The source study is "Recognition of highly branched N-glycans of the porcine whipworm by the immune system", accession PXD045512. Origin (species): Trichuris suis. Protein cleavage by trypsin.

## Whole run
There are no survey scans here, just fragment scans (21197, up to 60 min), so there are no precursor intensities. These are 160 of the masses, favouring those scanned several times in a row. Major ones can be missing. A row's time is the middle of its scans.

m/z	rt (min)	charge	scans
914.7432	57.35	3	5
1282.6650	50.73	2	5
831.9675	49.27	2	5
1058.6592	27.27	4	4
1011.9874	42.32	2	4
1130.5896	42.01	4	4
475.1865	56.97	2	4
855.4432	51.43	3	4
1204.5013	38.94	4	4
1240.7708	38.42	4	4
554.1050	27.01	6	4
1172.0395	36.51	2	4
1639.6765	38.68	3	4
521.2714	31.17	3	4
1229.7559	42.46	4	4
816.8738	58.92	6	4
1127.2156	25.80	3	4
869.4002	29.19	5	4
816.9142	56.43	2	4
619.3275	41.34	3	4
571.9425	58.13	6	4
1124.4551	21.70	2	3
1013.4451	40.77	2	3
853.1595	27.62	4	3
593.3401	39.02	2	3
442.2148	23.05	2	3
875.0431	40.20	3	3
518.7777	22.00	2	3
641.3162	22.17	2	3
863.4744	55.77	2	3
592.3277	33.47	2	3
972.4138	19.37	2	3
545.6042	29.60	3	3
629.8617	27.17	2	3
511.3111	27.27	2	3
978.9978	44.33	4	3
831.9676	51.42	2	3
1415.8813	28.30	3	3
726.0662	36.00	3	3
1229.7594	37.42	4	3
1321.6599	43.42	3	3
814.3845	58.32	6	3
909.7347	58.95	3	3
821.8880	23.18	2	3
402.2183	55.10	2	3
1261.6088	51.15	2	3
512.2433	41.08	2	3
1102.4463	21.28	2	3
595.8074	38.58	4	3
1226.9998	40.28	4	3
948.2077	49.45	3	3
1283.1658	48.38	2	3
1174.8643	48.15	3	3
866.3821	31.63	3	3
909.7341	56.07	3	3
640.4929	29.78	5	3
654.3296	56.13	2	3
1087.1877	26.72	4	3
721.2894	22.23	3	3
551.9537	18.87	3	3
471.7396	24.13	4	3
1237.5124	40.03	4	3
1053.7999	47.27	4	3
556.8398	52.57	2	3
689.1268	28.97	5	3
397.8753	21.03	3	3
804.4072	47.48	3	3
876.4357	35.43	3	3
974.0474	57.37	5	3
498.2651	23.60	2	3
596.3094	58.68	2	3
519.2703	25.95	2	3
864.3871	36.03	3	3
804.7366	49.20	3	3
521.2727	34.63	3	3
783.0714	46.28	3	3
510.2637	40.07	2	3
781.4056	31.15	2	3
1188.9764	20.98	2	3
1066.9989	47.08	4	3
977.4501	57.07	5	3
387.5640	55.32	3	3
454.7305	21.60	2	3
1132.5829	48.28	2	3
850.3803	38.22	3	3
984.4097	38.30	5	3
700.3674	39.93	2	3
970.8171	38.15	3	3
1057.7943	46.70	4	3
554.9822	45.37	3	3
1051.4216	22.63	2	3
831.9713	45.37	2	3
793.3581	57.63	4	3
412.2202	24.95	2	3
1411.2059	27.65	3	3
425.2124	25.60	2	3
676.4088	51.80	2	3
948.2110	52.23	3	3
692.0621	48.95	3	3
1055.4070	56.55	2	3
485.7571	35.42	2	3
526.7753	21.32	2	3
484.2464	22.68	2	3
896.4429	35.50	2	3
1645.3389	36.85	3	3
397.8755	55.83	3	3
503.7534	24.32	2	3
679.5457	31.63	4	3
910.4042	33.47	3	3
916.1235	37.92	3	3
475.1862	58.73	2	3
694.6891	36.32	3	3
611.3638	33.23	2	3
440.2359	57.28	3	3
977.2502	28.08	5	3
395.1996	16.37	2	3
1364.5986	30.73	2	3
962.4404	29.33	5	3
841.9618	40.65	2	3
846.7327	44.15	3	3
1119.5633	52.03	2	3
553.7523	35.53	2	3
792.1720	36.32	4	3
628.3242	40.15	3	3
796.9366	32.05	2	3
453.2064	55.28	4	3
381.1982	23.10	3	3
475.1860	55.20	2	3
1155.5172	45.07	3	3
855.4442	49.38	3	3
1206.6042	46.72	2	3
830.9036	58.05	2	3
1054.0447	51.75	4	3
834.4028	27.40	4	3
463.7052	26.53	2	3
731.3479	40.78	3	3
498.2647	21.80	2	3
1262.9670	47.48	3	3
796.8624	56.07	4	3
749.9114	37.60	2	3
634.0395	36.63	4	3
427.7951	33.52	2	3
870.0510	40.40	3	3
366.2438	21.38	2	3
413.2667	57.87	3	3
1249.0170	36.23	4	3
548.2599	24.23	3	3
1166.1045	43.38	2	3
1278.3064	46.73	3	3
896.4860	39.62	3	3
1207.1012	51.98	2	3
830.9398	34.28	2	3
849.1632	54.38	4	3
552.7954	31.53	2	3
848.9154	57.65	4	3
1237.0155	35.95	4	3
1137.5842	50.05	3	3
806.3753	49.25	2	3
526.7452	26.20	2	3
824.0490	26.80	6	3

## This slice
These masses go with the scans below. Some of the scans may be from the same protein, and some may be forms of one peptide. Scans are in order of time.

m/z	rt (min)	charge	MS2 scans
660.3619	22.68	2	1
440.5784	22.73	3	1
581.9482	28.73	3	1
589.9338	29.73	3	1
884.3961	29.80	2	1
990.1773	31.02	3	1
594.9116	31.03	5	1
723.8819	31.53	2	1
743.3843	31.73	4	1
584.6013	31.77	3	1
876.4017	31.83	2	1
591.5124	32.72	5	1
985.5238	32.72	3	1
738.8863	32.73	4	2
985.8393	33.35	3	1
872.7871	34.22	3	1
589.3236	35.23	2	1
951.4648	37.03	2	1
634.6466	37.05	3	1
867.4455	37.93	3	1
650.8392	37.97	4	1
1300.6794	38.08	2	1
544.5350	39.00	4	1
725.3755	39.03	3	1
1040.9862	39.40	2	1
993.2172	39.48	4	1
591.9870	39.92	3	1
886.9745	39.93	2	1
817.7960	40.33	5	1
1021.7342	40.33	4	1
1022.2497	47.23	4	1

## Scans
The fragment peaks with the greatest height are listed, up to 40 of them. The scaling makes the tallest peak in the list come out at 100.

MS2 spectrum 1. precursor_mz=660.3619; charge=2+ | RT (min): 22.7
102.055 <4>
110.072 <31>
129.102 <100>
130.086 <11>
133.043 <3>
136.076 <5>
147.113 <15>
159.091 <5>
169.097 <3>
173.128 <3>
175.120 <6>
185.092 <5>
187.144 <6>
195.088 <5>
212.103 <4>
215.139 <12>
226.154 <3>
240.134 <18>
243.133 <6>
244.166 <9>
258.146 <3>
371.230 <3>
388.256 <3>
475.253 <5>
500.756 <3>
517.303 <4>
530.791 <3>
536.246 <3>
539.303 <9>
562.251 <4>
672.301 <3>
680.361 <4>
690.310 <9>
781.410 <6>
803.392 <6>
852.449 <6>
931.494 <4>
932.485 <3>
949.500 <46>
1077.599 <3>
Peak annotations: 147.113 = y1 +K, 388.256 = y3 +QI, 517.303 = y4 +E, 680.361 = y5 +Y, 781.410 = y6 +T, 852.449 = y7 +A, 949.500 = y8 +P, 475.253 = y8 2+, 1077.599 = y9 +K, 539.303 = y9 2+, 243.133 = b2 +LE, 371.230 = b3 +K, 932.485 = b8, 129.102 = y1-H2O, 130.086 = y1-NH3, 931.494 = y8-H2O, 530.791 = y9-NH3 2+, 215.139 = a2, 562.251 = int. PATYE, 690.310 = int. PATYEQ, 102.055 = imm. E, 136.076 = imm. Y
Match: LEKPATYEQIK (0.99)
From: Glyceraldehyde-3-phosphate dehydrogenase (M513_04068, A0A085MD54)

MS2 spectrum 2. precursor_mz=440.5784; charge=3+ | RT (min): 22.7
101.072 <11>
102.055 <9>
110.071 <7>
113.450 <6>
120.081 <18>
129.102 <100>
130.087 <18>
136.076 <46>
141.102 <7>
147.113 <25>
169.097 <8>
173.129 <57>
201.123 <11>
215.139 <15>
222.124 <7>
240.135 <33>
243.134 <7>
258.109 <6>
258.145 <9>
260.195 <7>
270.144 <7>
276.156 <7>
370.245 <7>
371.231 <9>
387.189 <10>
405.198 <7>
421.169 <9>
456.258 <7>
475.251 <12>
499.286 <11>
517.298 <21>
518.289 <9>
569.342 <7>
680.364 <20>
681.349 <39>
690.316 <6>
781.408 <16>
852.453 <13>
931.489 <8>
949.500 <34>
Same neutral mass as scan 1, in a different charge state and at about the same time. The peaks in common include that scan's b3, y1, y4, y5, y6, y7, y8 and y8 2+.
Peak annotations: 147.113 = y1 +K, 260.195 = y2 +I, 517.298 = y4 +EQ, 680.364 = y5 +Y, 781.408 = y6 +T, 852.453 = y7 +A, 949.500 = y8 +P, 475.251 = y8 2+, 243.134 = b2 +LE, 371.231 = b3 +K, 129.102 = y1-H2O, 130.087 = y1-NH3, 370.245 = y3-H2O, 499.286 = y4-H2O, 931.489 = y8-H2O, 215.139 = a2, 270.144 = int. PAT, 421.169 = int. YEQ, 101.072 = imm. Q, 102.055 = imm. E, 136.076 = imm. Y
Match: LEKPATYEQIK (0.99)
From: Glyceraldehyde-3-phosphate dehydrogenase (M513_04068, A0A085MD54)

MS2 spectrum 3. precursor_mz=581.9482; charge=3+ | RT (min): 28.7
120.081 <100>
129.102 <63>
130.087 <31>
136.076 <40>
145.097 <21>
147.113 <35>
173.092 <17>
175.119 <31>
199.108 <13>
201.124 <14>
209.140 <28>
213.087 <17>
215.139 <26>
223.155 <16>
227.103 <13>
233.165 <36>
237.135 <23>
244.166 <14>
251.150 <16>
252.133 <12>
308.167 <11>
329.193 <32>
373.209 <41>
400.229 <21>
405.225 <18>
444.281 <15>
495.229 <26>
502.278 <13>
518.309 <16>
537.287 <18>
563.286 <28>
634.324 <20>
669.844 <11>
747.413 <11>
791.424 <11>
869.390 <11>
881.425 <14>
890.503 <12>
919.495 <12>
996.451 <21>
Peak annotations: 175.119 = y1 +R, 329.193 = y3 +PG, 400.229 = y4 +A, 537.287 = y5 +H, 881.425 = y8 +TNE, 996.451 = y9 +D, 233.165 = a2, 120.081 = imm. F
Match: FLQNMIDTNEHAPGR with an M+1 precursor (0.90)
From: Uncharacterized protein (M514_05518, A0A085N030)

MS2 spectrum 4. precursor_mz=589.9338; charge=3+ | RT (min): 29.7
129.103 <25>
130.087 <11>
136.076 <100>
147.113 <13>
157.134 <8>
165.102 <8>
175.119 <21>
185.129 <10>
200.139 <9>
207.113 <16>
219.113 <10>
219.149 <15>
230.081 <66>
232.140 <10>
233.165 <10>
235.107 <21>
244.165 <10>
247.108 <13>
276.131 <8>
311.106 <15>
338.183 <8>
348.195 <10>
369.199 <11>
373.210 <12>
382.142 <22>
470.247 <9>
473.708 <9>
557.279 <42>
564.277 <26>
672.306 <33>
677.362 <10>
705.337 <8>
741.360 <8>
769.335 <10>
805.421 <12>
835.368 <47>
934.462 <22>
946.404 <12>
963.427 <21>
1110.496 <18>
Peak annotations: 175.119 = y1 +R, 232.140 = y2 +G, 369.199 = y3 +H, 470.247 = y4 +T, 557.279 = y5 +S, 672.306 = y6 +D, 835.368 = y7 +Y, 963.427 = y8 +Q, 1110.496 = y9 +F, 311.106 = b2 +YM(+15.99), 382.142 = b3 +A, 946.404 = y8-NH3, 473.708 = y8-NH3 2+, 247.108 = b2-CH4SO, 741.360 = b6-CH4SO, 207.113 = int. AY-CO, 235.107 = int. AY, 348.195 = int. AYL, 136.076 = imm. Y
Match: YM(+15.99)AYLFQYDSTHGR (0.99)
From: Glyceraldehyde-3-phosphate dehydrogenase (M513_04068, A0A085MD54)

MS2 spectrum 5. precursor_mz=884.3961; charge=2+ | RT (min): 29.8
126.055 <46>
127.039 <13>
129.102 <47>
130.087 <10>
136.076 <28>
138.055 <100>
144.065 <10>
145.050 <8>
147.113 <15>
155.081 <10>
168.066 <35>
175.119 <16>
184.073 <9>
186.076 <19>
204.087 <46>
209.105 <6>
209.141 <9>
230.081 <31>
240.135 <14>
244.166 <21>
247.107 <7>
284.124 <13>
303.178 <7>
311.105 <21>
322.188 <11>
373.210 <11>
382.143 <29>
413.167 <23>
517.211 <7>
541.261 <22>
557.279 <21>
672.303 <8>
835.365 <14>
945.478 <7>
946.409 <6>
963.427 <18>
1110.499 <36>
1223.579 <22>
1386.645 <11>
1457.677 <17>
The same neutral mass as scan 4, at another charge and at about the same time. Shared peaks include scan 4's b2, b3, y1, y5, y6, y7, y8 and y9.
Peak annotations: 175.119 = y1 +R, 557.279 = y5, 672.303 = y6 +D, 835.365 = y7 +Y, 963.427 = y8 +Q, 1110.499 = y9 +F, 1223.579 = y10 +L, 1386.645 = y11 +Y, 1457.677 = y12 +A, 311.105 = b2 +YM(+15.99), 382.143 = b3 +A, 946.409 = y8-NH3, 247.107 = b2-CH4SO, 136.076 = imm. Y
Match: YM(+15.99)AYLFQYDSTHGR (0.99)
From: Glyceraldehyde-3-phosphate dehydrogenase (M513_04068, A0A085MD54)

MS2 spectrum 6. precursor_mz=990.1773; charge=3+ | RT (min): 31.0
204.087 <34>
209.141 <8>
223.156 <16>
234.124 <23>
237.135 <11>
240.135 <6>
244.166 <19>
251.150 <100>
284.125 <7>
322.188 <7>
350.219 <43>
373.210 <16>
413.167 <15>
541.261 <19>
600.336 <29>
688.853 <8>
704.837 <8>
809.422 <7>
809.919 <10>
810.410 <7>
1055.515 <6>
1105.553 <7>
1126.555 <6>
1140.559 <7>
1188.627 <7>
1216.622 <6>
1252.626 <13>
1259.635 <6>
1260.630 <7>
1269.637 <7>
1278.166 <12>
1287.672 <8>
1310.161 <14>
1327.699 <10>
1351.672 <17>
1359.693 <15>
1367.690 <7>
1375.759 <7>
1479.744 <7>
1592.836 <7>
Peak annotations: 600.336 = y5, 1105.553 = y9, 1252.626 = y10 +F, 1479.744 = y12 +QV, 1592.836 = y13 +I, 1259.635 = y22 2+, 1310.161 = y23 2+ +T, 1359.693 = y24 2+ +V, 251.150 = b2 +LH, 350.219 = b3 +V, 688.853 = b13 2+, 809.422 = b15 2+ +IQ, 1188.627 = y10-CH4SO, 1278.166 = y23-CH4SO 2+, 1327.699 = y24-CH4SO 2+, 223.156 = a2, 209.141 = int. HV-CO, 237.135 = int. HV, 322.188 = int. HAI, 809.919 = b15 2+ isotope
Match: LHVTSSLNNTTHAIQVFTEM(+15.99)KPENIK (0.90)
From: Glyceraldehyde-3-phosphate dehydrogenase (M513_04068, A0A085MD54)

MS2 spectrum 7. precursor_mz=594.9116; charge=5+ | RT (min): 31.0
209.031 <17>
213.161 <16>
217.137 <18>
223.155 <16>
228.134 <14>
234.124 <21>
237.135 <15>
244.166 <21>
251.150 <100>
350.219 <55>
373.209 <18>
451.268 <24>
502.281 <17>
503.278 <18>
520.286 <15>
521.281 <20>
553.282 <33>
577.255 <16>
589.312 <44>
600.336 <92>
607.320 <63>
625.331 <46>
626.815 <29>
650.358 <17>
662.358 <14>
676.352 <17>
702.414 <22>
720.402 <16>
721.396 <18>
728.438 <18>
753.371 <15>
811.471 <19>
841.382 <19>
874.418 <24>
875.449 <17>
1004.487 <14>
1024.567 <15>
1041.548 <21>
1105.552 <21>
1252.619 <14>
Peak annotations: 503.278 = y4, 600.336 = y5 +P, 728.438 = y6 +K, 1105.552 = y9 +TEM(+15.99), 553.282 = y9 2+, 1252.619 = y10 +F, 626.815 = y10 2+, 676.352 = y11 2+ +V, 251.150 = b2 +LH, 350.219 = b3 +V, 451.268 = b4 +T, 625.331 = b6 +SS, 811.471 = y7-CH4SO, 521.281 = y9-CH4SO 2+, 520.286 = b5-H2O, 607.320 = b6-H2O, 720.402 = b7-H2O, 223.155 = a2, 228.134 = int. LN, 237.135 = int. HV
Match: LHVTSSLNNTTHAIQVFTEM(+15.99)KPENIK with an M+2 precursor (0.80); else none of these (0.20)
From: Glyceraldehyde-3-phosphate dehydrogenase (M513_04068, A0A085MD54), if the peptide is right

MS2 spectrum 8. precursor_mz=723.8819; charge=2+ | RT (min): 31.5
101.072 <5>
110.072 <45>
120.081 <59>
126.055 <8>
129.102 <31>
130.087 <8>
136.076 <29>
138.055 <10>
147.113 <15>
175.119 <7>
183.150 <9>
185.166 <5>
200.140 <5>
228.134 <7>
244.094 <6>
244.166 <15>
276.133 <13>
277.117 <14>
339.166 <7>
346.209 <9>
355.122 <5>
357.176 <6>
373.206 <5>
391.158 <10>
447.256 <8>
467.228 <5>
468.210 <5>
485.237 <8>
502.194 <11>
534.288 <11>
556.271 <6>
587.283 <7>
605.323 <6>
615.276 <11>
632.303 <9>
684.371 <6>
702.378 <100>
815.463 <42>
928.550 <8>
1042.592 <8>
Peak annotations: 147.113 = y1 +K, 346.209 = y4 +GAA, 447.256 = y5 +T, 534.288 = y6 +S, 605.323 = y7 +A, 702.378 = y8 +P, 815.463 = y9 +I, 928.550 = y10 +I, 1042.592 = y11 +N, 276.133 = b3 +GAF, 632.303 = b6 +Q(+0.98)NI, 129.102 = y1-H2O, 130.087 = y1-NH3, 200.140 = y2-H2O, 684.371 = y8-H2O, 502.194 = b5-NH3, 615.276 = b6-NH3, 101.072 = a2, 228.134 = int. NI, 244.094 = int. Q(+0.98)N, 277.117 = int. FQ(+0.98), 357.176 = int. Q(+0.98)NI, 391.158 = int. FQ(+0.98)N, 485.237 = int. PASTGA, 120.081 = imm. F
Match: GAFQ(+0.98)NIIPASTGAAK (0.90)
From: Glyceraldehyde-3-phosphate dehydrogenase (M513_04068, A0A085MD54)

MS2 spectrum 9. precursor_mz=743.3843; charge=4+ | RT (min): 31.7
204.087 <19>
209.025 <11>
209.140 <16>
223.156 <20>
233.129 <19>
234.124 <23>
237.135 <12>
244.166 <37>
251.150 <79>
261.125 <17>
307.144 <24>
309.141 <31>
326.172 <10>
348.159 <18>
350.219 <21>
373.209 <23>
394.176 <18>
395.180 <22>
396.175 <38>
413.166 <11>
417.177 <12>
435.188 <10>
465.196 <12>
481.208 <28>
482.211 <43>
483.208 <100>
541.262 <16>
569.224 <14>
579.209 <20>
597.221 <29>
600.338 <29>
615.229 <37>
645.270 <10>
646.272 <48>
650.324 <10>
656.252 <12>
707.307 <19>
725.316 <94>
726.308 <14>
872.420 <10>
Peak annotations: 600.338 = y5, 251.150 = b2 +LH, 350.219 = b3 +V, 223.156 = a2
Match: LHVTSSLNNTTHAIQVFTEM(+15.99)KPENIK with an M+2 precursor (0.25); else LHVTSSLN(+0.98)NTTHAIQVFTEM(+15.99)KPENIK with an M+1 precursor (0.15); else LHVTSSLNN(+0.98)TTHAIQVFTEM(+15.99)KPENIK with an M+1 precursor (0.15); else LHVTSSLNNTTHAIQ(+0.98)VFTEM(+15.99)KPENIK with an M+1 precursor (0.05); else none of these (0.40)
The extra dalton could be deamidation or an isotope peak.
From: Glyceraldehyde-3-phosphate dehydrogenase (M513_04068, A0A085MD54), if the peptide is right

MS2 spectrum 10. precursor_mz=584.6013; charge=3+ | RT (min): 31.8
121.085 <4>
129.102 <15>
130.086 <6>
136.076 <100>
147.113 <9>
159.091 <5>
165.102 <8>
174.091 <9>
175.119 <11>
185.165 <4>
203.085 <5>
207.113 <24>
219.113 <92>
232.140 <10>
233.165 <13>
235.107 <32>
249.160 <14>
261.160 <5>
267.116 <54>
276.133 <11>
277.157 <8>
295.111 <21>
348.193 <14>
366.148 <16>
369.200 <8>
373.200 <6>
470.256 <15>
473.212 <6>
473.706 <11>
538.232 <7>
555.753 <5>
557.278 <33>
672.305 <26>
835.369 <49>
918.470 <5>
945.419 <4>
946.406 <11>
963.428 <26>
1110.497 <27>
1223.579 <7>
Compared with scan 5, the neutral mass is about 16.00 Da lighter. The peaks in common include that scan's y1, y5, y6, y7, y8, y9 and y10. Shifted by that mass: scan 5's b2 to 295.111, b3 to 366.148.
Peak annotations: 175.119 = y1 +R, 232.140 = y2 +G, 369.200 = y3 +H, 557.278 = y5 +ST, 672.305 = y6 +D, 835.369 = y7 +Y, 963.428 = y8 +Q, 1110.497 = y9 +F, 555.753 = y9 2+, 1223.579 = y10 +L, 295.111 = b2 +YM, 366.148 = b3 +A, 945.419 = y8-H2O, 946.406 = y8-NH3, 473.212 = y8-H2O 2+, 473.706 = y8-NH3 2+, 267.116 = a2, 203.085 = int. MA, 207.113 = int. AY-CO, 233.165 = int. LF-CO, 235.107 = int. AY, 249.160 = int. YL-CO, 261.160 = int. LF, 276.133 = int. FQ, 277.157 = int. YL, 348.193 = int. AYL, 136.076 = imm. Y
Match: YMAYLFQYDSTHGR (0.99)
From: Glyceraldehyde-3-phosphate dehydrogenase (M513_04068, A0A085MD54)

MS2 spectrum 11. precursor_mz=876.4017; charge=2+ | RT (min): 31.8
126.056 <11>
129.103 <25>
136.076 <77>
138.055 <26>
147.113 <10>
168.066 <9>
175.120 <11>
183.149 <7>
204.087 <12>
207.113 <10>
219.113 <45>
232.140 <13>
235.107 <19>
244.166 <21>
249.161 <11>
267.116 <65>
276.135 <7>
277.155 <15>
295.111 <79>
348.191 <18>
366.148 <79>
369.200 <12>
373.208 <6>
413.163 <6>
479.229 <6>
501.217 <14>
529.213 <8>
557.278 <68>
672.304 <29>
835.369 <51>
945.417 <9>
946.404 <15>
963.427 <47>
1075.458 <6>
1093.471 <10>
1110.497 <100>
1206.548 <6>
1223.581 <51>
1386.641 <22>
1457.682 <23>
Same neutral mass as scan 10, at another charge and at about the same time. Recurring here: that scan's y2, y3, y5, y6, y7, y8, y9 and y10.
Peak annotations: 175.120 = y1 +R, 232.140 = y2 +G, 369.200 = y3 +H, 557.278 = y5 +ST, 672.304 = y6 +D, 835.369 = y7 +Y, 963.427 = y8 +Q, 1110.497 = y9 +F, 1223.581 = y10 +L, 1386.641 = y11 +Y, 1457.682 = y12 +A, 295.111 = b2 +YM, 366.148 = b3 +A, 529.213 = b4 +Y, 945.417 = y8-H2O, 946.404 = y8-NH3, 1093.471 = y9-NH3, 1206.548 = y10-NH3, 267.116 = a2, 501.217 = a4, 207.113 = int. AY-CO, 235.107 = int. AY, 249.161 = int. YL-CO, 276.135 = int. FQ, 277.155 = int. YL, 348.191 = int. AYL, 479.229 = int. MAYL, 136.076 = imm. Y
Match: YMAYLFQYDSTHGR (0.90)
From: Glyceraldehyde-3-phosphate dehydrogenase (M513_04068, A0A085MD54)

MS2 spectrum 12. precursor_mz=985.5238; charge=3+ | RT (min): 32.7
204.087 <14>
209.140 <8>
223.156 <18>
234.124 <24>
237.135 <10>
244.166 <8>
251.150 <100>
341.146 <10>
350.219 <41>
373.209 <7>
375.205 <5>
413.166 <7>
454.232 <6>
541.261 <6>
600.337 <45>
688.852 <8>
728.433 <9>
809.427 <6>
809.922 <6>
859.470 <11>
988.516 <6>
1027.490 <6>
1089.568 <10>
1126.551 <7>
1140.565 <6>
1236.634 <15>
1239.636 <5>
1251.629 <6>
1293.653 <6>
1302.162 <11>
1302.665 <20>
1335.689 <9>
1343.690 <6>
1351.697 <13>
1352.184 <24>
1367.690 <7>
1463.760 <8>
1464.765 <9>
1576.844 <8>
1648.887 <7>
Peak annotations: 600.337 = y5, 728.433 = y6 +K, 859.470 = y7 +M, 988.516 = y8 +E, 1089.568 = y9 +T, 1236.634 = y10 +F, 1335.689 = y11 +V, 1463.760 = y12 +Q, 1576.844 = y13 +I, 1251.629 = y22 2+, 1302.162 = y23 2+ +T, 1351.697 = y24 2+ +V, 251.150 = b2 +LH, 350.219 = b3 +V, 688.852 = b13 2+, 809.427 = b15 2+ +IQ, 1293.653 = y23-NH3 2+, 223.156 = a2, 209.140 = int. HV-CO, 237.135 = int. HV, 341.146 = int. PEN, 375.205 = int. QVF, 454.232 = int. PENI, 809.922 = b15 2+ isotope, 1302.665 = y23 2+ isotope, 1464.765 = y12 isotope
Match: LHVTSSLNNTTHAIQVFTEMKPENIK with an M+2 precursor (0.90)
From: Glyceraldehyde-3-phosphate dehydrogenase (M513_04068, A0A085MD54)

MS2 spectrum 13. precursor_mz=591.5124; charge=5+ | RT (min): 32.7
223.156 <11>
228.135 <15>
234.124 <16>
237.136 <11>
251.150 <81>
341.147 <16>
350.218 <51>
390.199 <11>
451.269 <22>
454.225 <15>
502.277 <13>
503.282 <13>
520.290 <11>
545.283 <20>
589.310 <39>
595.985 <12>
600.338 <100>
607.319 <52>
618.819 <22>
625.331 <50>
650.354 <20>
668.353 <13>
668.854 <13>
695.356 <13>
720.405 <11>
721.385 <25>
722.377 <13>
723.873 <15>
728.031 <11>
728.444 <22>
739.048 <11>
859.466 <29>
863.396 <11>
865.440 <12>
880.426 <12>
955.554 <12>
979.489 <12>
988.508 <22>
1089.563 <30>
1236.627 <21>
Peak annotations: 503.282 = y4, 600.338 = y5 +P, 859.466 = y7 +MK, 988.508 = y8 +E, 1089.563 = y9 +T, 545.283 = y9 2+, 1236.627 = y10 +F, 618.819 = y10 2+, 668.353 = y11 2+ +V, 739.048 = y19 3+, 251.150 = b2 +LH, 350.218 = b3 +V, 451.269 = b4 +T, 625.331 = b6 +SS, 723.873 = y12-NH3 2+, 520.290 = b5-H2O, 607.319 = b6-H2O, 720.405 = b7-H2O, 223.156 = a2, 228.135 = int. LN, 237.136 = int. HV, 341.147 = int. PEN, 668.854 = y11 2+ isotope
Match: LHVTSSLNNTTHAIQVFTEMKPENIK with an M+1 precursor (0.90)
From: Glyceraldehyde-3-phosphate dehydrogenase (M513_04068, A0A085MD54)

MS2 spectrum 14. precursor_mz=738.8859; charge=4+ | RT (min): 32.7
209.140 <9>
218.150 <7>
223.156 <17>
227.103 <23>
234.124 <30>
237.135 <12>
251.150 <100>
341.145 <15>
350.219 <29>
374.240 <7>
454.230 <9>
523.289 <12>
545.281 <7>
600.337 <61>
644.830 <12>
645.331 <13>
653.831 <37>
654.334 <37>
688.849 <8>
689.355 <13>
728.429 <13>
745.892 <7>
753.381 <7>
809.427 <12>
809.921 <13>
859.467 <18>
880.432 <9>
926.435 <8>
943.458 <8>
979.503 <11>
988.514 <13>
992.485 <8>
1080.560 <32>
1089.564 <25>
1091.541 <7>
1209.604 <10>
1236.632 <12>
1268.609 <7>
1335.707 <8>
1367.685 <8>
Compared with scan 6, the neutral mass is about 16.00 Da lighter. Shared peaks include that scan's b2, b3, b13 2+, b15 2+ and y5. Shifted by that mass: scan 6's y9 to 1089.564, y10 to 1236.632.
Peak annotations: 374.240 = y3 +NIK, 600.337 = y5 +PE, 728.429 = y6 +K, 859.467 = y7 +M, 988.514 = y8 +E, 1089.564 = y9 +T, 545.281 = y9 2+, 1236.632 = y10 +F, 1335.707 = y11 +V, 251.150 = b2 +LH, 350.219 = b3 +V, 688.849 = b13 2+, 809.427 = b15 2+ +IQ, 223.156 = a2, 209.140 = int. HV-CO, 227.103 = int. PE, 237.135 = int. HV, 341.145 = int. PEN, 454.230 = int. PENI, 689.355 = b13 2+ isotope, 809.921 = b15 2+ isotope
Match: LHVTSSLNNTTHAIQVFTEMKPENIK (0.90)
From: Glyceraldehyde-3-phosphate dehydrogenase (M513_04068, A0A085MD54)

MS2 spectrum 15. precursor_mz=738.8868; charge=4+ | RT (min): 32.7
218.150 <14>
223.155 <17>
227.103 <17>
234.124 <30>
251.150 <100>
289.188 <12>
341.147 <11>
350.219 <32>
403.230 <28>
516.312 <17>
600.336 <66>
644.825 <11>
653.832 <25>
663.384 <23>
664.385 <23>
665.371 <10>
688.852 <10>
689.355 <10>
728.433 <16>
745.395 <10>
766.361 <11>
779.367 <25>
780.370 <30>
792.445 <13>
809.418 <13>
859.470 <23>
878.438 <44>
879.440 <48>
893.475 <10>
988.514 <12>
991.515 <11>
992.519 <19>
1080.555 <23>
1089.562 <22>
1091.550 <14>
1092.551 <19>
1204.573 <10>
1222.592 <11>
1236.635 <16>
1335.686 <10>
The same precursor as scan 14 and at about the same time. The peaks in common include that scan's b15 2+, y5, y6, y7, y8, y9, y10 and y11.
Peak annotations: 600.336 = y5, 728.433 = y6 +K, 859.470 = y7 +M, 988.514 = y8 +E, 1089.562 = y9 +T, 1236.635 = y10 +F, 1335.686 = y11 +V, 251.150 = b2 +LH, 350.219 = b3 +V, 688.852 = b13 2+, 745.395 = b14 2+ +I, 809.418 = b15 2+ +Q, 644.825 = b12-NH3 2+, 223.155 = a2, 227.103 = int. PE, 341.147 = int. PEN, 689.355 = b13 2+ isotope
Match: LHVTSSLNNTTHAIQVFTEMKPENIK (0.90)
From: Glyceraldehyde-3-phosphate dehydrogenase (M513_04068, A0A085MD54)
Looks chimeric with: LGEHNIDVLEGNEQFINAAK/3 at m/z 737.71, with 218.150 = y2, 289.188 = y3, 403.230 = y4, 516.312 = y5, 663.384 = y6, 779.367 = b7, 878.438 = b8, 991.515 = b9, 1091.550 = y10

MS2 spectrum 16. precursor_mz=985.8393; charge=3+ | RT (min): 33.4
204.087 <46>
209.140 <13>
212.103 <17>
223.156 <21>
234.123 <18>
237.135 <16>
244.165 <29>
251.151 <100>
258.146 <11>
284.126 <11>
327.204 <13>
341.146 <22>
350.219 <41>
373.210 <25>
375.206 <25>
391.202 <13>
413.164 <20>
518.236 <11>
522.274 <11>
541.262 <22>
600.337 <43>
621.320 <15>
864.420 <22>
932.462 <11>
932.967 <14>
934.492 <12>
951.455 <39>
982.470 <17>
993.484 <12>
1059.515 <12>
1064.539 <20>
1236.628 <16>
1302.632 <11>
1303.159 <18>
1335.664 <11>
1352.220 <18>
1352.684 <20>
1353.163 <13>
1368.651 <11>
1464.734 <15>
Peak annotations: 600.337 = y5, 1236.628 = y10, 1464.734 = y12 +Q(+0.98)V, 1302.632 = y23 2+, 251.151 = b2 +LH, 350.219 = b3 +V, 932.967 = b17 2+, 223.156 = a2, 341.146 = int. PEN
Match: LHVTSSLNNTTHAIQ(+0.98)VFTEMKPENIK with an M+2 precursor (0.35); else LHVTSSLN(+0.98)NTTHAIQVFTEMKPENIK with an M+2 precursor (0.10); else LHVTSSLNN(+0.98)TTHAIQVFTEMKPENIK with an M+2 precursor (0.10); else none of these (0.45)
From: Glyceraldehyde-3-phosphate dehydrogenase (M513_04068, A0A085MD54), if the peptide is right

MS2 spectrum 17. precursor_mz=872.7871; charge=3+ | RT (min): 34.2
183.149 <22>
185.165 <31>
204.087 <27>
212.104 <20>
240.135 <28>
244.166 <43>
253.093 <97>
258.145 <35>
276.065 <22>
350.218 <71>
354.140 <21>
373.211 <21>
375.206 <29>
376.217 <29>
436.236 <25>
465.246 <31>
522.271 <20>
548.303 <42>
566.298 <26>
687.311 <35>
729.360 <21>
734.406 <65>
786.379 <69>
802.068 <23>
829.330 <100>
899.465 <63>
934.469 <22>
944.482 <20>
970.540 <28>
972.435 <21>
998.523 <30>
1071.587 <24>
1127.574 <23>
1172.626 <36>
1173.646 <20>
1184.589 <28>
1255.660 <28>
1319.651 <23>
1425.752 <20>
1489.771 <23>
Peak annotations: 376.217 = y3 +TQK, 548.303 = y5 +TA, 734.406 = y7 +SV, 436.236 = y8 2+ +H, 970.540 = y9 +V, 1071.587 = y10 +T, 1172.626 = y11 +T, 1319.651 = y12 +M(+15.99), 1489.771 = y14 +GL, 944.482 = y18 2+, 802.068 = y22 3+, 350.218 = b3 +VIH, 465.246 = b4 +D, 566.298 = b5 +T, 729.360 = b6 +Y, 786.379 = b7 +G, 899.465 = b8 +I, 998.523 = b9 +V, 1127.574 = b10 +E, 1184.589 = b11 +G, 258.145 = y2-NH3, 1255.660 = y12-CH4SO, 185.165 = a2, 253.093 = int. HD, 354.140 = int. HDT, 373.211 = int. VTAT
Match: VIHDTYGIVEGLM(+15.99)TTVHSVTATQK (0.99)
From: Glyceraldehyde-3-phosphate dehydrogenase (M513_04068, A0A085MD54)

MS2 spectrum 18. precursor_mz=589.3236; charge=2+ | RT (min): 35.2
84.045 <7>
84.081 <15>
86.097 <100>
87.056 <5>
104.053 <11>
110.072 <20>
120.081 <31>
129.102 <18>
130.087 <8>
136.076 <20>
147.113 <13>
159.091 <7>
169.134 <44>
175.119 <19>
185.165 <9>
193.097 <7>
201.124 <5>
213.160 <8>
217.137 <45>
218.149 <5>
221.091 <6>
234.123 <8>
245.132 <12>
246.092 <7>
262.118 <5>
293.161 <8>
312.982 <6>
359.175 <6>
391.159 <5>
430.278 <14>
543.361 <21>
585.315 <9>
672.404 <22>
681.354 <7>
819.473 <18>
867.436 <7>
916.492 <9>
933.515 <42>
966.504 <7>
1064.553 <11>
Peak annotations: 175.119 = y1 +R, 430.278 = y4 +ALA, 543.361 = y5 +I, 672.404 = y6 +E, 819.473 = y7 +F, 933.515 = y8 +N, 1064.553 = y9 +M, 245.132 = b2 +IM, 359.175 = b3 +N, 916.492 = y8-NH3, 217.137 = a2, 234.123 = int. NF-CO, 246.092 = int. MN, 262.118 = int. NF, 391.159 = int. NFE, 84.045 = imm. E-H2O, 86.097 = imm. L/I, 87.056 = imm. N, 104.053 = imm. M, 120.081 = imm. F
Match: IMNFEIALAR (0.99)
From: Uncharacterized protein (M514_05518, A0A085N030)

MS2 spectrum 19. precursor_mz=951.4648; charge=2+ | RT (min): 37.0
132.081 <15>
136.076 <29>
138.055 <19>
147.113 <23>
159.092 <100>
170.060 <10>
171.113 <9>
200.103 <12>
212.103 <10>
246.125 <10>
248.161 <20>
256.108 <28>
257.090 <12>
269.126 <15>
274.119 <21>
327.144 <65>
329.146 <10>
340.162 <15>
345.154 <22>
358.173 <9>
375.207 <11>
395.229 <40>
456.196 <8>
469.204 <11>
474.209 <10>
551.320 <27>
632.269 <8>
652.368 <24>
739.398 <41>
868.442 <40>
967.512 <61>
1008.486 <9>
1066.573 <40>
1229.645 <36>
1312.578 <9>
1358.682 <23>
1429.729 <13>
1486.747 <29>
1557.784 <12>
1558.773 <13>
Peak annotations: 147.113 = y1 +K, 248.161 = y2 +T, 395.229 = y3 +F, 551.320 = y5 +GV, 652.368 = y6 +T, 739.398 = y7 +S, 868.442 = y8 +E, 967.512 = y9 +V, 1066.573 = y10 +V, 1229.645 = y11 +Y, 1358.682 = y12 +E, 1429.729 = y13 +A, 1486.747 = y14 +G, 1557.784 = y15 +A, 274.119 = b2 +WS, 345.154 = b3 +A, 256.108 = b2-H2O, 327.144 = b3-H2O, 246.125 = a2, 200.103 = int. AAG, 329.146 = int. AGAE, 136.076 = imm. Y, 159.092 = imm. W
Match: WSAAGAEYVVESTGVFTK (0.99)
From: Glyceraldehyde-3-phosphate dehydrogenase (M513_04068, A0A085MD54)

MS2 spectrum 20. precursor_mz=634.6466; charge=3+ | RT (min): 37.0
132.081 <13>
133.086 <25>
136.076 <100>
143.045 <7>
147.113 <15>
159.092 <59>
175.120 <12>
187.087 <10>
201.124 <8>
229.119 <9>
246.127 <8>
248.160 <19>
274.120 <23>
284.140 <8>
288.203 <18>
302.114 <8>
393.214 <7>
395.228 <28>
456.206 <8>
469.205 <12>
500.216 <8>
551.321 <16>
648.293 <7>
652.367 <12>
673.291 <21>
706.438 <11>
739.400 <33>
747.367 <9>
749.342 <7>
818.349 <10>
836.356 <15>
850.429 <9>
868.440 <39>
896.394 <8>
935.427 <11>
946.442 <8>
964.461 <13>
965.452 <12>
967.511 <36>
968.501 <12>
Same neutral mass as scan 19, in a different charge state and at about the same time. Shared peaks include that scan's y1, y2, y3, y5, y6, y7, y8 and y9.
Peak annotations: 147.113 = y1 +K, 248.160 = y2 +T, 395.228 = y3 +F, 551.321 = y5 +GV, 652.367 = y6 +T, 739.400 = y7 +S, 868.440 = y8 +E, 967.511 = y9 +V, 274.120 = b2 +WS, 673.291 = b7, 836.356 = b8 +Y, 935.427 = b9 +V, 850.429 = y8-H2O, 818.349 = b8-H2O, 246.127 = a2, 201.124 = int. VE-CO, 229.119 = int. VE, 136.076 = imm. Y, 159.092 = imm. W
Match: WSAAGAEYVVESTGVFTK (0.99)
From: Glyceraldehyde-3-phosphate dehydrogenase (M513_04068, A0A085MD54)

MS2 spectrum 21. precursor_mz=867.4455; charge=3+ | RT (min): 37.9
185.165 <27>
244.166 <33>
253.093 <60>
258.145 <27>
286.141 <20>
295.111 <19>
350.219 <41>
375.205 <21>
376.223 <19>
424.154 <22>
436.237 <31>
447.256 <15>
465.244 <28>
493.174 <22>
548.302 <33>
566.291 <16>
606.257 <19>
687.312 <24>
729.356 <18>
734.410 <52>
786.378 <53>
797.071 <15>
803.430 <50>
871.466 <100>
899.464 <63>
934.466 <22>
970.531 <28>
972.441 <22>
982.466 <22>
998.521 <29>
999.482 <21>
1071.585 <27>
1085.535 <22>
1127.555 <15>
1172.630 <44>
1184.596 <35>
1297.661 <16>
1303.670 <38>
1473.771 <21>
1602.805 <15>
Compared with scan 17, the neutral mass is about 16.02 Da lighter. Recurring here: scan 17's b11, y3, y5, y7, y8 2+, y9, y10 and y11. Shifted by that mass: that scan's y14 to 1473.771.
Peak annotations: 376.223 = y3 +TQK, 447.256 = y4 +A, 548.302 = y5 +T, 734.410 = y7 +SV, 871.466 = y8 +H, 436.237 = y8 2+, 970.531 = y9 +V, 1071.585 = y10 +T, 1172.630 = y11 +T, 1303.670 = y12 +M, 1473.771 = y14 +GL, 1602.805 = y15 +E, 350.219 = b3 +VIH, 465.244 = b4 +D, 566.291 = b5 +T, 729.356 = b6 +Y, 786.378 = b7 +G, 899.464 = b8 +I, 998.521 = b9 +V, 1127.555 = b10 +E, 1184.596 = b11 +G, 1297.661 = b12 +L, 258.145 = y2-NH3, 185.165 = a2, 253.093 = int. HD, 286.141 = int. VEG
Match: VIHDTYGIVEGLMTTVHSVTATQK (0.90)
From: Glyceraldehyde-3-phosphate dehydrogenase (M513_04068, A0A085MD54)

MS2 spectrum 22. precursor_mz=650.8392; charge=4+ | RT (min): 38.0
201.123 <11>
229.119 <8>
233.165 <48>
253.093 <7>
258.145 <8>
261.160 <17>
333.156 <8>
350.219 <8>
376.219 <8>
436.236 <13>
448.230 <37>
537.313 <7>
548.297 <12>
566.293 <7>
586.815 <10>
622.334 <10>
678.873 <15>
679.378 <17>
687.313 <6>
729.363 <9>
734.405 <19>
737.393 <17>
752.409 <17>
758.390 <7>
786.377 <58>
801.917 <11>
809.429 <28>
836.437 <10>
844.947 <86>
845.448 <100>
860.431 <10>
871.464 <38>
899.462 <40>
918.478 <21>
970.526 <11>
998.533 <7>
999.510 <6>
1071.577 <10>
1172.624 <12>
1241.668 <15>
The same neutral mass as scan 21, at another charge and at about the same time. Shared peaks include that scan's y3, y5, y7, y8, y8 2+, y9, y10 and y11.
Peak annotations: 376.219 = y3 +TQK, 548.297 = y5 +TA, 734.405 = y7 +SV, 871.464 = y8 +H, 436.236 = y8 2+, 970.526 = y9 +V, 1071.577 = y10 +T, 1172.624 = y11 +T, 586.815 = y11 2+, 737.393 = y14 2+ +GLM, 801.917 = y15 2+ +E, 350.219 = b3 +VIH, 566.293 = b5 +DT, 729.363 = b6 +Y, 786.377 = b7 +G, 899.462 = b8 +I, 998.533 = b9 +V, 258.145 = y2-NH3
Match: VIHDTYGIVEGLMTTVHSVTATQK (0.99)
From: Glyceraldehyde-3-phosphate dehydrogenase (M513_04068, A0A085MD54)

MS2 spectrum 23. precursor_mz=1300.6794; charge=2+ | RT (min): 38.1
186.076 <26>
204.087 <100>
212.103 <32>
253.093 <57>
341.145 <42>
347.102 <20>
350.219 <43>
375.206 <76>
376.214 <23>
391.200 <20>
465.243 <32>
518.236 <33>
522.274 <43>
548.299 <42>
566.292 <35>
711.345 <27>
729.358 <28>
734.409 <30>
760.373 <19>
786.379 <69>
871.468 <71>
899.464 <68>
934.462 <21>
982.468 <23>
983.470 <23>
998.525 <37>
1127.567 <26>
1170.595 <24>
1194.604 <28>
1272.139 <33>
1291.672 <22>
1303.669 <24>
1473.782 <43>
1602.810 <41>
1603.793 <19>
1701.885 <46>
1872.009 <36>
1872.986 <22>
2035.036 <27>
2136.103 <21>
The same neutral mass as scan 22, at another charge and at about the same time. Shared peaks include scan 22's b6, b7, b8, b9, y3, y5, y7 and y8.
Peak annotations: 376.214 = y3 +TQK, 548.299 = y5 +TA, 734.409 = y7 +SV, 871.468 = y8 +H, 1303.669 = y12, 1473.782 = y14 +GL, 1602.810 = y15 +E, 1701.885 = y16 +V, 1872.009 = y18 +GI, 2035.036 = y19 +Y, 2136.103 = y20 +T, 1194.604 = y22 2+ +HD, 350.219 = b3 +VIH, 465.243 = b4 +D, 566.292 = b5 +T, 729.358 = b6 +Y, 786.379 = b7 +G, 899.464 = b8 +I, 998.525 = b9 +V, 1127.567 = b10 +E, 711.345 = b6-H2O, 1291.672 = prec-H2O 2+, 253.093 = int. HD
Match: VIHDTYGIVEGLMTTVHSVTATQK (0.99)
From: Glyceraldehyde-3-phosphate dehydrogenase (M513_04068, A0A085MD54)

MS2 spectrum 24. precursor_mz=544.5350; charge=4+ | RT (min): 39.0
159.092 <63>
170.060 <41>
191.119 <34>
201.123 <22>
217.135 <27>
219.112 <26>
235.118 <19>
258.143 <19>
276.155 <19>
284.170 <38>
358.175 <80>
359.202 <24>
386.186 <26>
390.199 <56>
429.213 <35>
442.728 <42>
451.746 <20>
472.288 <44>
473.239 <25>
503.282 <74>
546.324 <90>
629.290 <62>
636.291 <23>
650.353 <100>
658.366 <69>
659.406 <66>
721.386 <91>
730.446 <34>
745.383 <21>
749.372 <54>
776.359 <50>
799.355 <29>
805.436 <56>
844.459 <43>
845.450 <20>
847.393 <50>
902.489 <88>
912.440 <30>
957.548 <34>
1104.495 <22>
Peak annotations: 284.170 = y2 +HK, 629.290 = y5 +SEE, 776.359 = y6 +F, 847.393 = y7 +A, 1104.495 = y9 +EQ, 844.459 = b8, 957.548 = b9 +L
Match: VGSKPLFDLLEQAFSEEHK with an M+1 precursor (0.90)
From: Uncharacterized protein (M514_05518, A0A085N030)

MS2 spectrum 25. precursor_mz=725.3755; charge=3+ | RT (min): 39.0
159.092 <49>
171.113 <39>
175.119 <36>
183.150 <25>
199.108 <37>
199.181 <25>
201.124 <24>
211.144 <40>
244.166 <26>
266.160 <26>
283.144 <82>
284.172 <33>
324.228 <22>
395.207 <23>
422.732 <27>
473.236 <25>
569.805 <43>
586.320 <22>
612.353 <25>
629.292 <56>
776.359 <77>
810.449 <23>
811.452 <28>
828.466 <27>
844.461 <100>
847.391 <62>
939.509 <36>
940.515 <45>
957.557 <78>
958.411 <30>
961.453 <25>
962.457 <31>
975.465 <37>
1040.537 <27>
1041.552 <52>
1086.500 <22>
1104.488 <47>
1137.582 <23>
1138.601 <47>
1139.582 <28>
Peak annotations: 284.172 = y2 +HK, 629.292 = y5 +SEE, 776.359 = y6 +F, 847.391 = y7 +A, 975.465 = y8 +Q, 1104.488 = y9 +E, 844.461 = b8, 422.732 = b8 2+, 957.557 = b9 +L, 266.160 = y2-H2O, 395.207 = y3-H2O, 958.411 = y8-NH3, 1086.500 = y9-H2O, 940.515 = b9-NH3, 183.150 = int. PL-CO, 211.144 = int. PL
Match: VGSKPLFDLLEQAFSEEHK (0.90)
From: Uncharacterized protein (M514_05518, A0A085N030)

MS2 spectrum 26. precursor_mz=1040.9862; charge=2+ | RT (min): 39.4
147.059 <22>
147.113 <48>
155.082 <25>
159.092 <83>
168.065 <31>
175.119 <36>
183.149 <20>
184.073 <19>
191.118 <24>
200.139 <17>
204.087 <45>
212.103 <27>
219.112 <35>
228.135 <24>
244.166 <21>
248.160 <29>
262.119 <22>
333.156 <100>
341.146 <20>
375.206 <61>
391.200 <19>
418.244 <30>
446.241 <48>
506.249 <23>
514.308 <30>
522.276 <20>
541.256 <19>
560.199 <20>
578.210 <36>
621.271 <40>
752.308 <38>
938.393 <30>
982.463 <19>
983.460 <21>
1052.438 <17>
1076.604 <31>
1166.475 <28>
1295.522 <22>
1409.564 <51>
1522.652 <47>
Peak annotations: 147.113 = y1 +K, 248.160 = y2 +T, 506.249 = y4 +EE, 621.271 = y5 +D, 752.308 = y6 +M, 938.393 = y7 +W, 1052.438 = y8 +N, 1166.475 = y9 +N, 1295.522 = y10 +E, 1409.564 = y11 +N, 1522.652 = y12 +L, 219.112 = b2 +AF, 333.156 = b3 +N, 446.241 = b4 +L, 191.118 = a2, 418.244 = a4, 200.139 = int. NL-CO, 228.135 = int. NL, 262.119 = int. FN, 375.206 = int. FNL, 159.092 = imm. W
Match: AFNLLLNENNWMDEETK (0.99)
From: Uncharacterized protein (M514_05518, A0A085N030)

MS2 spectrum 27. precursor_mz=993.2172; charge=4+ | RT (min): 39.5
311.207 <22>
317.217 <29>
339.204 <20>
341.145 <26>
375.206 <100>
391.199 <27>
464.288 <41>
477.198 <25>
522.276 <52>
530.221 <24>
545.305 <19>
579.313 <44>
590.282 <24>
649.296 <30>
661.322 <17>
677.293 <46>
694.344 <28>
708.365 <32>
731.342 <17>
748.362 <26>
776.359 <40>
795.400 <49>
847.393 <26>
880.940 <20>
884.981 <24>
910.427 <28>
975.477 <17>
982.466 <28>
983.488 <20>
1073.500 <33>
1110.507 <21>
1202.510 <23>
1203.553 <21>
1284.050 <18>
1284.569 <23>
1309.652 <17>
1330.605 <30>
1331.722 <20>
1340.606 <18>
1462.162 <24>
Peak annotations: 545.305 = y5, 708.365 = y6 +Y, 795.400 = y7 +S, 910.427 = y8 +D, 1073.500 = y9 +Y, 1202.510 = y10 +E, 1330.605 = y12 +GA, 677.293 = y18 3+, 1284.050 = y23 2+, 1340.606 = y24 2+ +I, 1462.162 = y27 2+ +GSV, 339.204 = int. PAAV
Match: TSPAAVNFGSIGSVIGHEITHGFDDQGAEYDSYGNLNK with an M+2 precursor (0.80); else TSPAAVN(+0.98)FGSIGSVIGHEITHGFDDQGAEYDSYGNLNK with an M+1 precursor (0.05)
The extra dalton could be deamidation or an isotope peak.
From: Uncharacterized protein (M514_05518, A0A085N030)

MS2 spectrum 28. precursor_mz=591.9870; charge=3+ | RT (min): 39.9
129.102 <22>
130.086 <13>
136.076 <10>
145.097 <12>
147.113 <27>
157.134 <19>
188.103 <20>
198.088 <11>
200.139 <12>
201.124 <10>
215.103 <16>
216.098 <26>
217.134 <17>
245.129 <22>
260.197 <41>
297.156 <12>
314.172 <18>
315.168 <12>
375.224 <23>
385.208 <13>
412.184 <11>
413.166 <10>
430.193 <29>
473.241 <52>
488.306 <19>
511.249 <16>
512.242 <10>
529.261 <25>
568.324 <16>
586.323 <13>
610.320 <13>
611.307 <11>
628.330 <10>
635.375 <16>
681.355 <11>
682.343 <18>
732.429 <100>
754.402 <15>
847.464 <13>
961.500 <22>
Peak annotations: 147.113 = y1 +K, 260.197 = y2 +L, 375.224 = y3 +D, 488.306 = y4 +L, 635.375 = y5 +F, 732.429 = y6 +P, 847.464 = y7 +D, 961.500 = y8 +N, 216.098 = b2 +NT, 315.168 = b3 +V, 430.193 = b4 +D, 529.261 = b5 +V, 628.330 = b6 +V, 129.102 = y1-H2O, 130.086 = y1-NH3, 198.088 = b2-H2O, 297.156 = b3-H2O, 412.184 = b4-H2O, 413.166 = b4-NH3, 511.249 = b5-H2O, 610.320 = b6-H2O, 611.307 = b6-NH3, 681.355 = b7-H2O, 682.343 = b7-NH3, 188.103 = a2, 201.124 = int. TV, 215.103 = int. VD, 217.134 = int. PF-CO, 245.129 = int. PF, 314.172 = int. VDV, 385.208 = int. DVVA, 473.241 = int. DPFL, 586.323 = int. PFLDL
Match: NTVDVVAINDPFLDLK with an M+1 precursor (0.99)
From: Glyceraldehyde-3-phosphate dehydrogenase (M513_04068, A0A085MD54)

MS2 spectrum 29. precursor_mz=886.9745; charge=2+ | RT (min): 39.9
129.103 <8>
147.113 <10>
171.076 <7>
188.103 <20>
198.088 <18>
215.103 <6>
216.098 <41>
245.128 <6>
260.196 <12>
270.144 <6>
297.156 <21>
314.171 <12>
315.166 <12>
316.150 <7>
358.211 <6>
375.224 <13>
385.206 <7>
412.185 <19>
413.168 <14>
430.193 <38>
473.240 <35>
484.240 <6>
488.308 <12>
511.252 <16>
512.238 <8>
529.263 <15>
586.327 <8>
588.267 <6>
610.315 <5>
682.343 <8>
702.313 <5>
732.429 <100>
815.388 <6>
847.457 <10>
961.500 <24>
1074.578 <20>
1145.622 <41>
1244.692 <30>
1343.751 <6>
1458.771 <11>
Peak annotations: 147.113 = y1 +K, 260.196 = y2 +L, 375.224 = y3 +D, 488.308 = y4 +L, 732.429 = y6 +PF, 847.457 = y7 +D, 961.500 = y8 +N, 1074.578 = y9 +I, 1145.622 = y10 +A, 1244.692 = y11 +V, 1343.751 = y12 +V, 1458.771 = y13 +D, 216.098 = b2 +NT, 315.166 = b3 +V, 430.193 = b4 +D, 529.263 = b5 +V, 129.103 = y1-H2O, 198.088 = b2-H2O, 297.156 = b3-H2O, 412.185 = b4-H2O, 413.168 = b4-NH3, 511.252 = b5-H2O, 512.238 = b5-NH3, 610.315 = b6-H2O, 682.343 = b7-NH3, 188.103 = a2, 215.103 = int. VD, 245.128 = int. PF, 314.171 = int. VDV, 316.150 = int. TVD, 358.211 = int. PFL, 385.206 = int. DVVA, 473.240 = int. DPFL, 586.327 = int. PFLDL
Match: NTVDVVAINDPFLDLK (0.99)
From: Glyceraldehyde-3-phosphate dehydrogenase (M513_04068, A0A085MD54)

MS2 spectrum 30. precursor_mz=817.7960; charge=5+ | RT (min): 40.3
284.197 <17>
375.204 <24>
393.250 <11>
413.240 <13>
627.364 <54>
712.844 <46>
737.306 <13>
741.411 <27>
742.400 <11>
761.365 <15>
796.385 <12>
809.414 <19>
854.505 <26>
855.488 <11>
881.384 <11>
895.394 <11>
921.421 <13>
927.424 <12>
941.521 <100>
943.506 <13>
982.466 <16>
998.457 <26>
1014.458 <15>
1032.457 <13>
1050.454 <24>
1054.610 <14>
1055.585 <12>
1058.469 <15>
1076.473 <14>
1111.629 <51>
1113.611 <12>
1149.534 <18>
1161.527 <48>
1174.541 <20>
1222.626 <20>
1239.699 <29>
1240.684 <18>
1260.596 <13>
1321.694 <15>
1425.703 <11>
Peak annotations: 393.250 = y3 +FVK, 627.364 = y5 +PH, 741.411 = y6 +N, 854.505 = y7 +L, 941.521 = y8 +S, 1054.610 = y9 +I, 1111.629 = y10 +G, 1239.699 = y12 +GA, 284.197 = b3 +GII, 413.240 = b4 +E, 921.421 = b8, 1050.454 = b9 +E, 1149.534 = b10 +V, 1032.457 = b9-H2O
Match: GIIEYTEDEVVSTDFTSNSHSSIFDAGAGISLNPHFVK with an M+1 precursor (0.80); else GIIEYTEDEVVSTDFTSN(+0.98)SHSSIFDAGAGISLNPHFVK (0.10)
The extra dalton could be deamidation or an isotope peak.
From: Glyceraldehyde-3-phosphate dehydrogenase (M513_04068, A0A085MD54)

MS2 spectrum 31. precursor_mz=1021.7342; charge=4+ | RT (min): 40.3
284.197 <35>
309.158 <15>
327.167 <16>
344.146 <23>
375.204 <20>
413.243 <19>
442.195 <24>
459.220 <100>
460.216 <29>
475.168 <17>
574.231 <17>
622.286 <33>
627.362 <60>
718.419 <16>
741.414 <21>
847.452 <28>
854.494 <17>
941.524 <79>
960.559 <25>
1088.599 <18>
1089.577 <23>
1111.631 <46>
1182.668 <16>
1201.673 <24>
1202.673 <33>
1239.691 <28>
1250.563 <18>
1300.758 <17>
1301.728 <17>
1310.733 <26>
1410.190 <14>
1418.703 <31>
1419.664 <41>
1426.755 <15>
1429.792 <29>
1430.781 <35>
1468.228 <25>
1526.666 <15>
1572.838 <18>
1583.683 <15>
Peak annotations: 627.362 = y5, 741.414 = y6 +N, 854.494 = y7 +L, 941.524 = y8 +S, 1111.631 = y10 +GI, 1182.668 = y11 +A, 1239.691 = y12 +G, 1310.733 = y13 +A, 1572.838 = y15 +FD, 1418.703 = y27 2+, 1468.228 = y28 2+ +V, 284.197 = b3 +GII, 413.243 = b4 +E, 1410.190 = y27-NH3 2+, 344.146 = int. DEV, 475.168 = int. TEDE
Match: GIIEYTEDEVVSTDFTSNSHSSIFDAGAGISLNPHFVK (0.90)
From: Glyceraldehyde-3-phosphate dehydrogenase (M513_04068, A0A085MD54)

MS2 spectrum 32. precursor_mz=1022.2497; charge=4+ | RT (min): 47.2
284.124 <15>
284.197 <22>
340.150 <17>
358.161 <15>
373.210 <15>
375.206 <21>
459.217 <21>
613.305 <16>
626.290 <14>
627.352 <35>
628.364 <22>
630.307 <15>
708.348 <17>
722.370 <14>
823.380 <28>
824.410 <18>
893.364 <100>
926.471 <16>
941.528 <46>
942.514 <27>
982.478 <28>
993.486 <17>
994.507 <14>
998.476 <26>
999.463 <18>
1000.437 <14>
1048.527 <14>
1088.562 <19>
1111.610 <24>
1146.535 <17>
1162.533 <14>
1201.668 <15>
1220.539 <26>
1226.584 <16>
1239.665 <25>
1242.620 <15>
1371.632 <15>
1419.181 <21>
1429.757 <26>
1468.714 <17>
Peak annotations: 627.352 = y5, 1111.610 = y10, 1239.665 = y12 +GA, 284.197 = b3 +GII
Match: GIIEYTEDEVVSTDFTSNSHSSIFDAGAGISLNPHFVK with an M+2 precursor (0.55); else none of these (0.45)
From: Glyceraldehyde-3-phosphate dehydrogenase (M513_04068, A0A085MD54), if the peptide is right

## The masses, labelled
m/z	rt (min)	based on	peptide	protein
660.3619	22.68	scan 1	LEKPATYEQIK	Glyceraldehyde-3-phosphate dehydrogenase (A0A085MD54)
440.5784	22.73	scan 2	LEKPATYEQIK	Glyceraldehyde-3-phosphate dehydrogenase (A0A085MD54)
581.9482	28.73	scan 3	FLQNMIDTNEHAPGR with an M+1 precursor	Uncharacterized protein (A0A085N030)
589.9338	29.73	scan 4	YM(+15.99)AYLFQYDSTHGR	Glyceraldehyde-3-phosphate dehydrogenase (A0A085MD54)
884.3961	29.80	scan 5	YM(+15.99)AYLFQYDSTHGR	Glyceraldehyde-3-phosphate dehydrogenase (A0A085MD54)
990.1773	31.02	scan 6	LHVTSSLNNTTHAIQVFTEM(+15.99)KPENIK	Glyceraldehyde-3-phosphate dehydrogenase (A0A085MD54)
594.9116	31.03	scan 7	LHVTSSLNNTTHAIQVFTEM(+15.99)KPENIK with an M+2 precursor (uncertain)	Glyceraldehyde-3-phosphate dehydrogenase (A0A085MD54), if the peptide is right
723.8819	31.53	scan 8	GAFQ(+0.98)NIIPASTGAAK	Glyceraldehyde-3-phosphate dehydrogenase (A0A085MD54)
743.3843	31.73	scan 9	LHVTSSLNNTTHAIQVFTEM(+15.99)KPENIK with an M+2 precursor (only a guess)	Glyceraldehyde-3-phosphate dehydrogenase (A0A085MD54), if the peptide is right
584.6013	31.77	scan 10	YMAYLFQYDSTHGR	Glyceraldehyde-3-phosphate dehydrogenase (A0A085MD54)
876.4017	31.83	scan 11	YMAYLFQYDSTHGR	Glyceraldehyde-3-phosphate dehydrogenase (A0A085MD54)
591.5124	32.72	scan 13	LHVTSSLNNTTHAIQVFTEMKPENIK with an M+1 precursor	Glyceraldehyde-3-phosphate dehydrogenase (A0A085MD54)
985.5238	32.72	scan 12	LHVTSSLNNTTHAIQVFTEMKPENIK with an M+2 precursor	Glyceraldehyde-3-phosphate dehydrogenase (A0A085MD54)
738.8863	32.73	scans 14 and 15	LHVTSSLNNTTHAIQVFTEMKPENIK	Glyceraldehyde-3-phosphate dehydrogenase (A0A085MD54)
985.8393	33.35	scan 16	LHVTSSLNNTTHAIQ(+0.98)VFTEMKPENIK with an M+2 precursor (only a guess)	Glyceraldehyde-3-phosphate dehydrogenase (A0A085MD54), if the peptide is right
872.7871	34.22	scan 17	VIHDTYGIVEGLM(+15.99)TTVHSVTATQK	Glyceraldehyde-3-phosphate dehydrogenase (A0A085MD54)
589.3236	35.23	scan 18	IMNFEIALAR	Uncharacterized protein (A0A085N030)
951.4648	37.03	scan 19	WSAAGAEYVVESTGVFTK	Glyceraldehyde-3-phosphate dehydrogenase (A0A085MD54)
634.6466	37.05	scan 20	WSAAGAEYVVESTGVFTK	Glyceraldehyde-3-phosphate dehydrogenase (A0A085MD54)
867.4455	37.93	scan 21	VIHDTYGIVEGLMTTVHSVTATQK	Glyceraldehyde-3-phosphate dehydrogenase (A0A085MD54)
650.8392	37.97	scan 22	VIHDTYGIVEGLMTTVHSVTATQK	Glyceraldehyde-3-phosphate dehydrogenase (A0A085MD54)
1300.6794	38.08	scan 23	VIHDTYGIVEGLMTTVHSVTATQK	Glyceraldehyde-3-phosphate dehydrogenase (A0A085MD54)
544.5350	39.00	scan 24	VGSKPLFDLLEQAFSEEHK with an M+1 precursor	Uncharacterized protein (A0A085N030)
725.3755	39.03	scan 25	VGSKPLFDLLEQAFSEEHK	Uncharacterized protein (A0A085N030)
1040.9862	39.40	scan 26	AFNLLLNENNWMDEETK	Uncharacterized protein (A0A085N030)
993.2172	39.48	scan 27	TSPAAVNFGSIGSVIGHEITHGFDDQGAEYDSYGNLNK with an M+2 precursor (uncertain)	Uncharacterized protein (A0A085N030)
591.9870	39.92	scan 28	NTVDVVAINDPFLDLK with an M+1 precursor	Glyceraldehyde-3-phosphate dehydrogenase (A0A085MD54)
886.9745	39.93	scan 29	NTVDVVAINDPFLDLK	Glyceraldehyde-3-phosphate dehydrogenase (A0A085MD54)
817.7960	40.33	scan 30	GIIEYTEDEVVSTDFTSNSHSSIFDAGAGISLNPHFVK with an M+1 precursor (uncertain)	Glyceraldehyde-3-phosphate dehydrogenase (A0A085MD54)
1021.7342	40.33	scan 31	GIIEYTEDEVVSTDFTSNSHSSIFDAGAGISLNPHFVK	Glyceraldehyde-3-phosphate dehydrogenase (A0A085MD54)
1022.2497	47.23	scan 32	GIIEYTEDEVVSTDFTSNSHSSIFDAGAGISLNPHFVK with an M+2 precursor (uncertain)	Glyceraldehyde-3-phosphate dehydrogenase (A0A085MD54), if the peptide is right

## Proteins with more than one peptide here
- Scans 1, 2, 4, 5, 6, 8, 10, 11, 12, 13, 14, 15, 17, 19, 20, 21, 22, 23, 28, 29, 30 and 31: 8 peptides of Glyceraldehyde-3-phosphate dehydrogenase (M513_04068, A0A085MD54). These scans cover residues 26-55, 67-110, 170-193, 208-222, 256-266 and 280-317 of its 344 residues. Scans 7, 9, 16 and 32 may belong here too.
- Scans 3, 18, 24, 25, 26 and 27: 5 peptides of Uncharacterized protein (M514_05518, A0A085N030). These scans cover residues 2047-2065, 2172-2181, 2340-2356, 2465-2502 and 2600-2614 of its 2648 residues.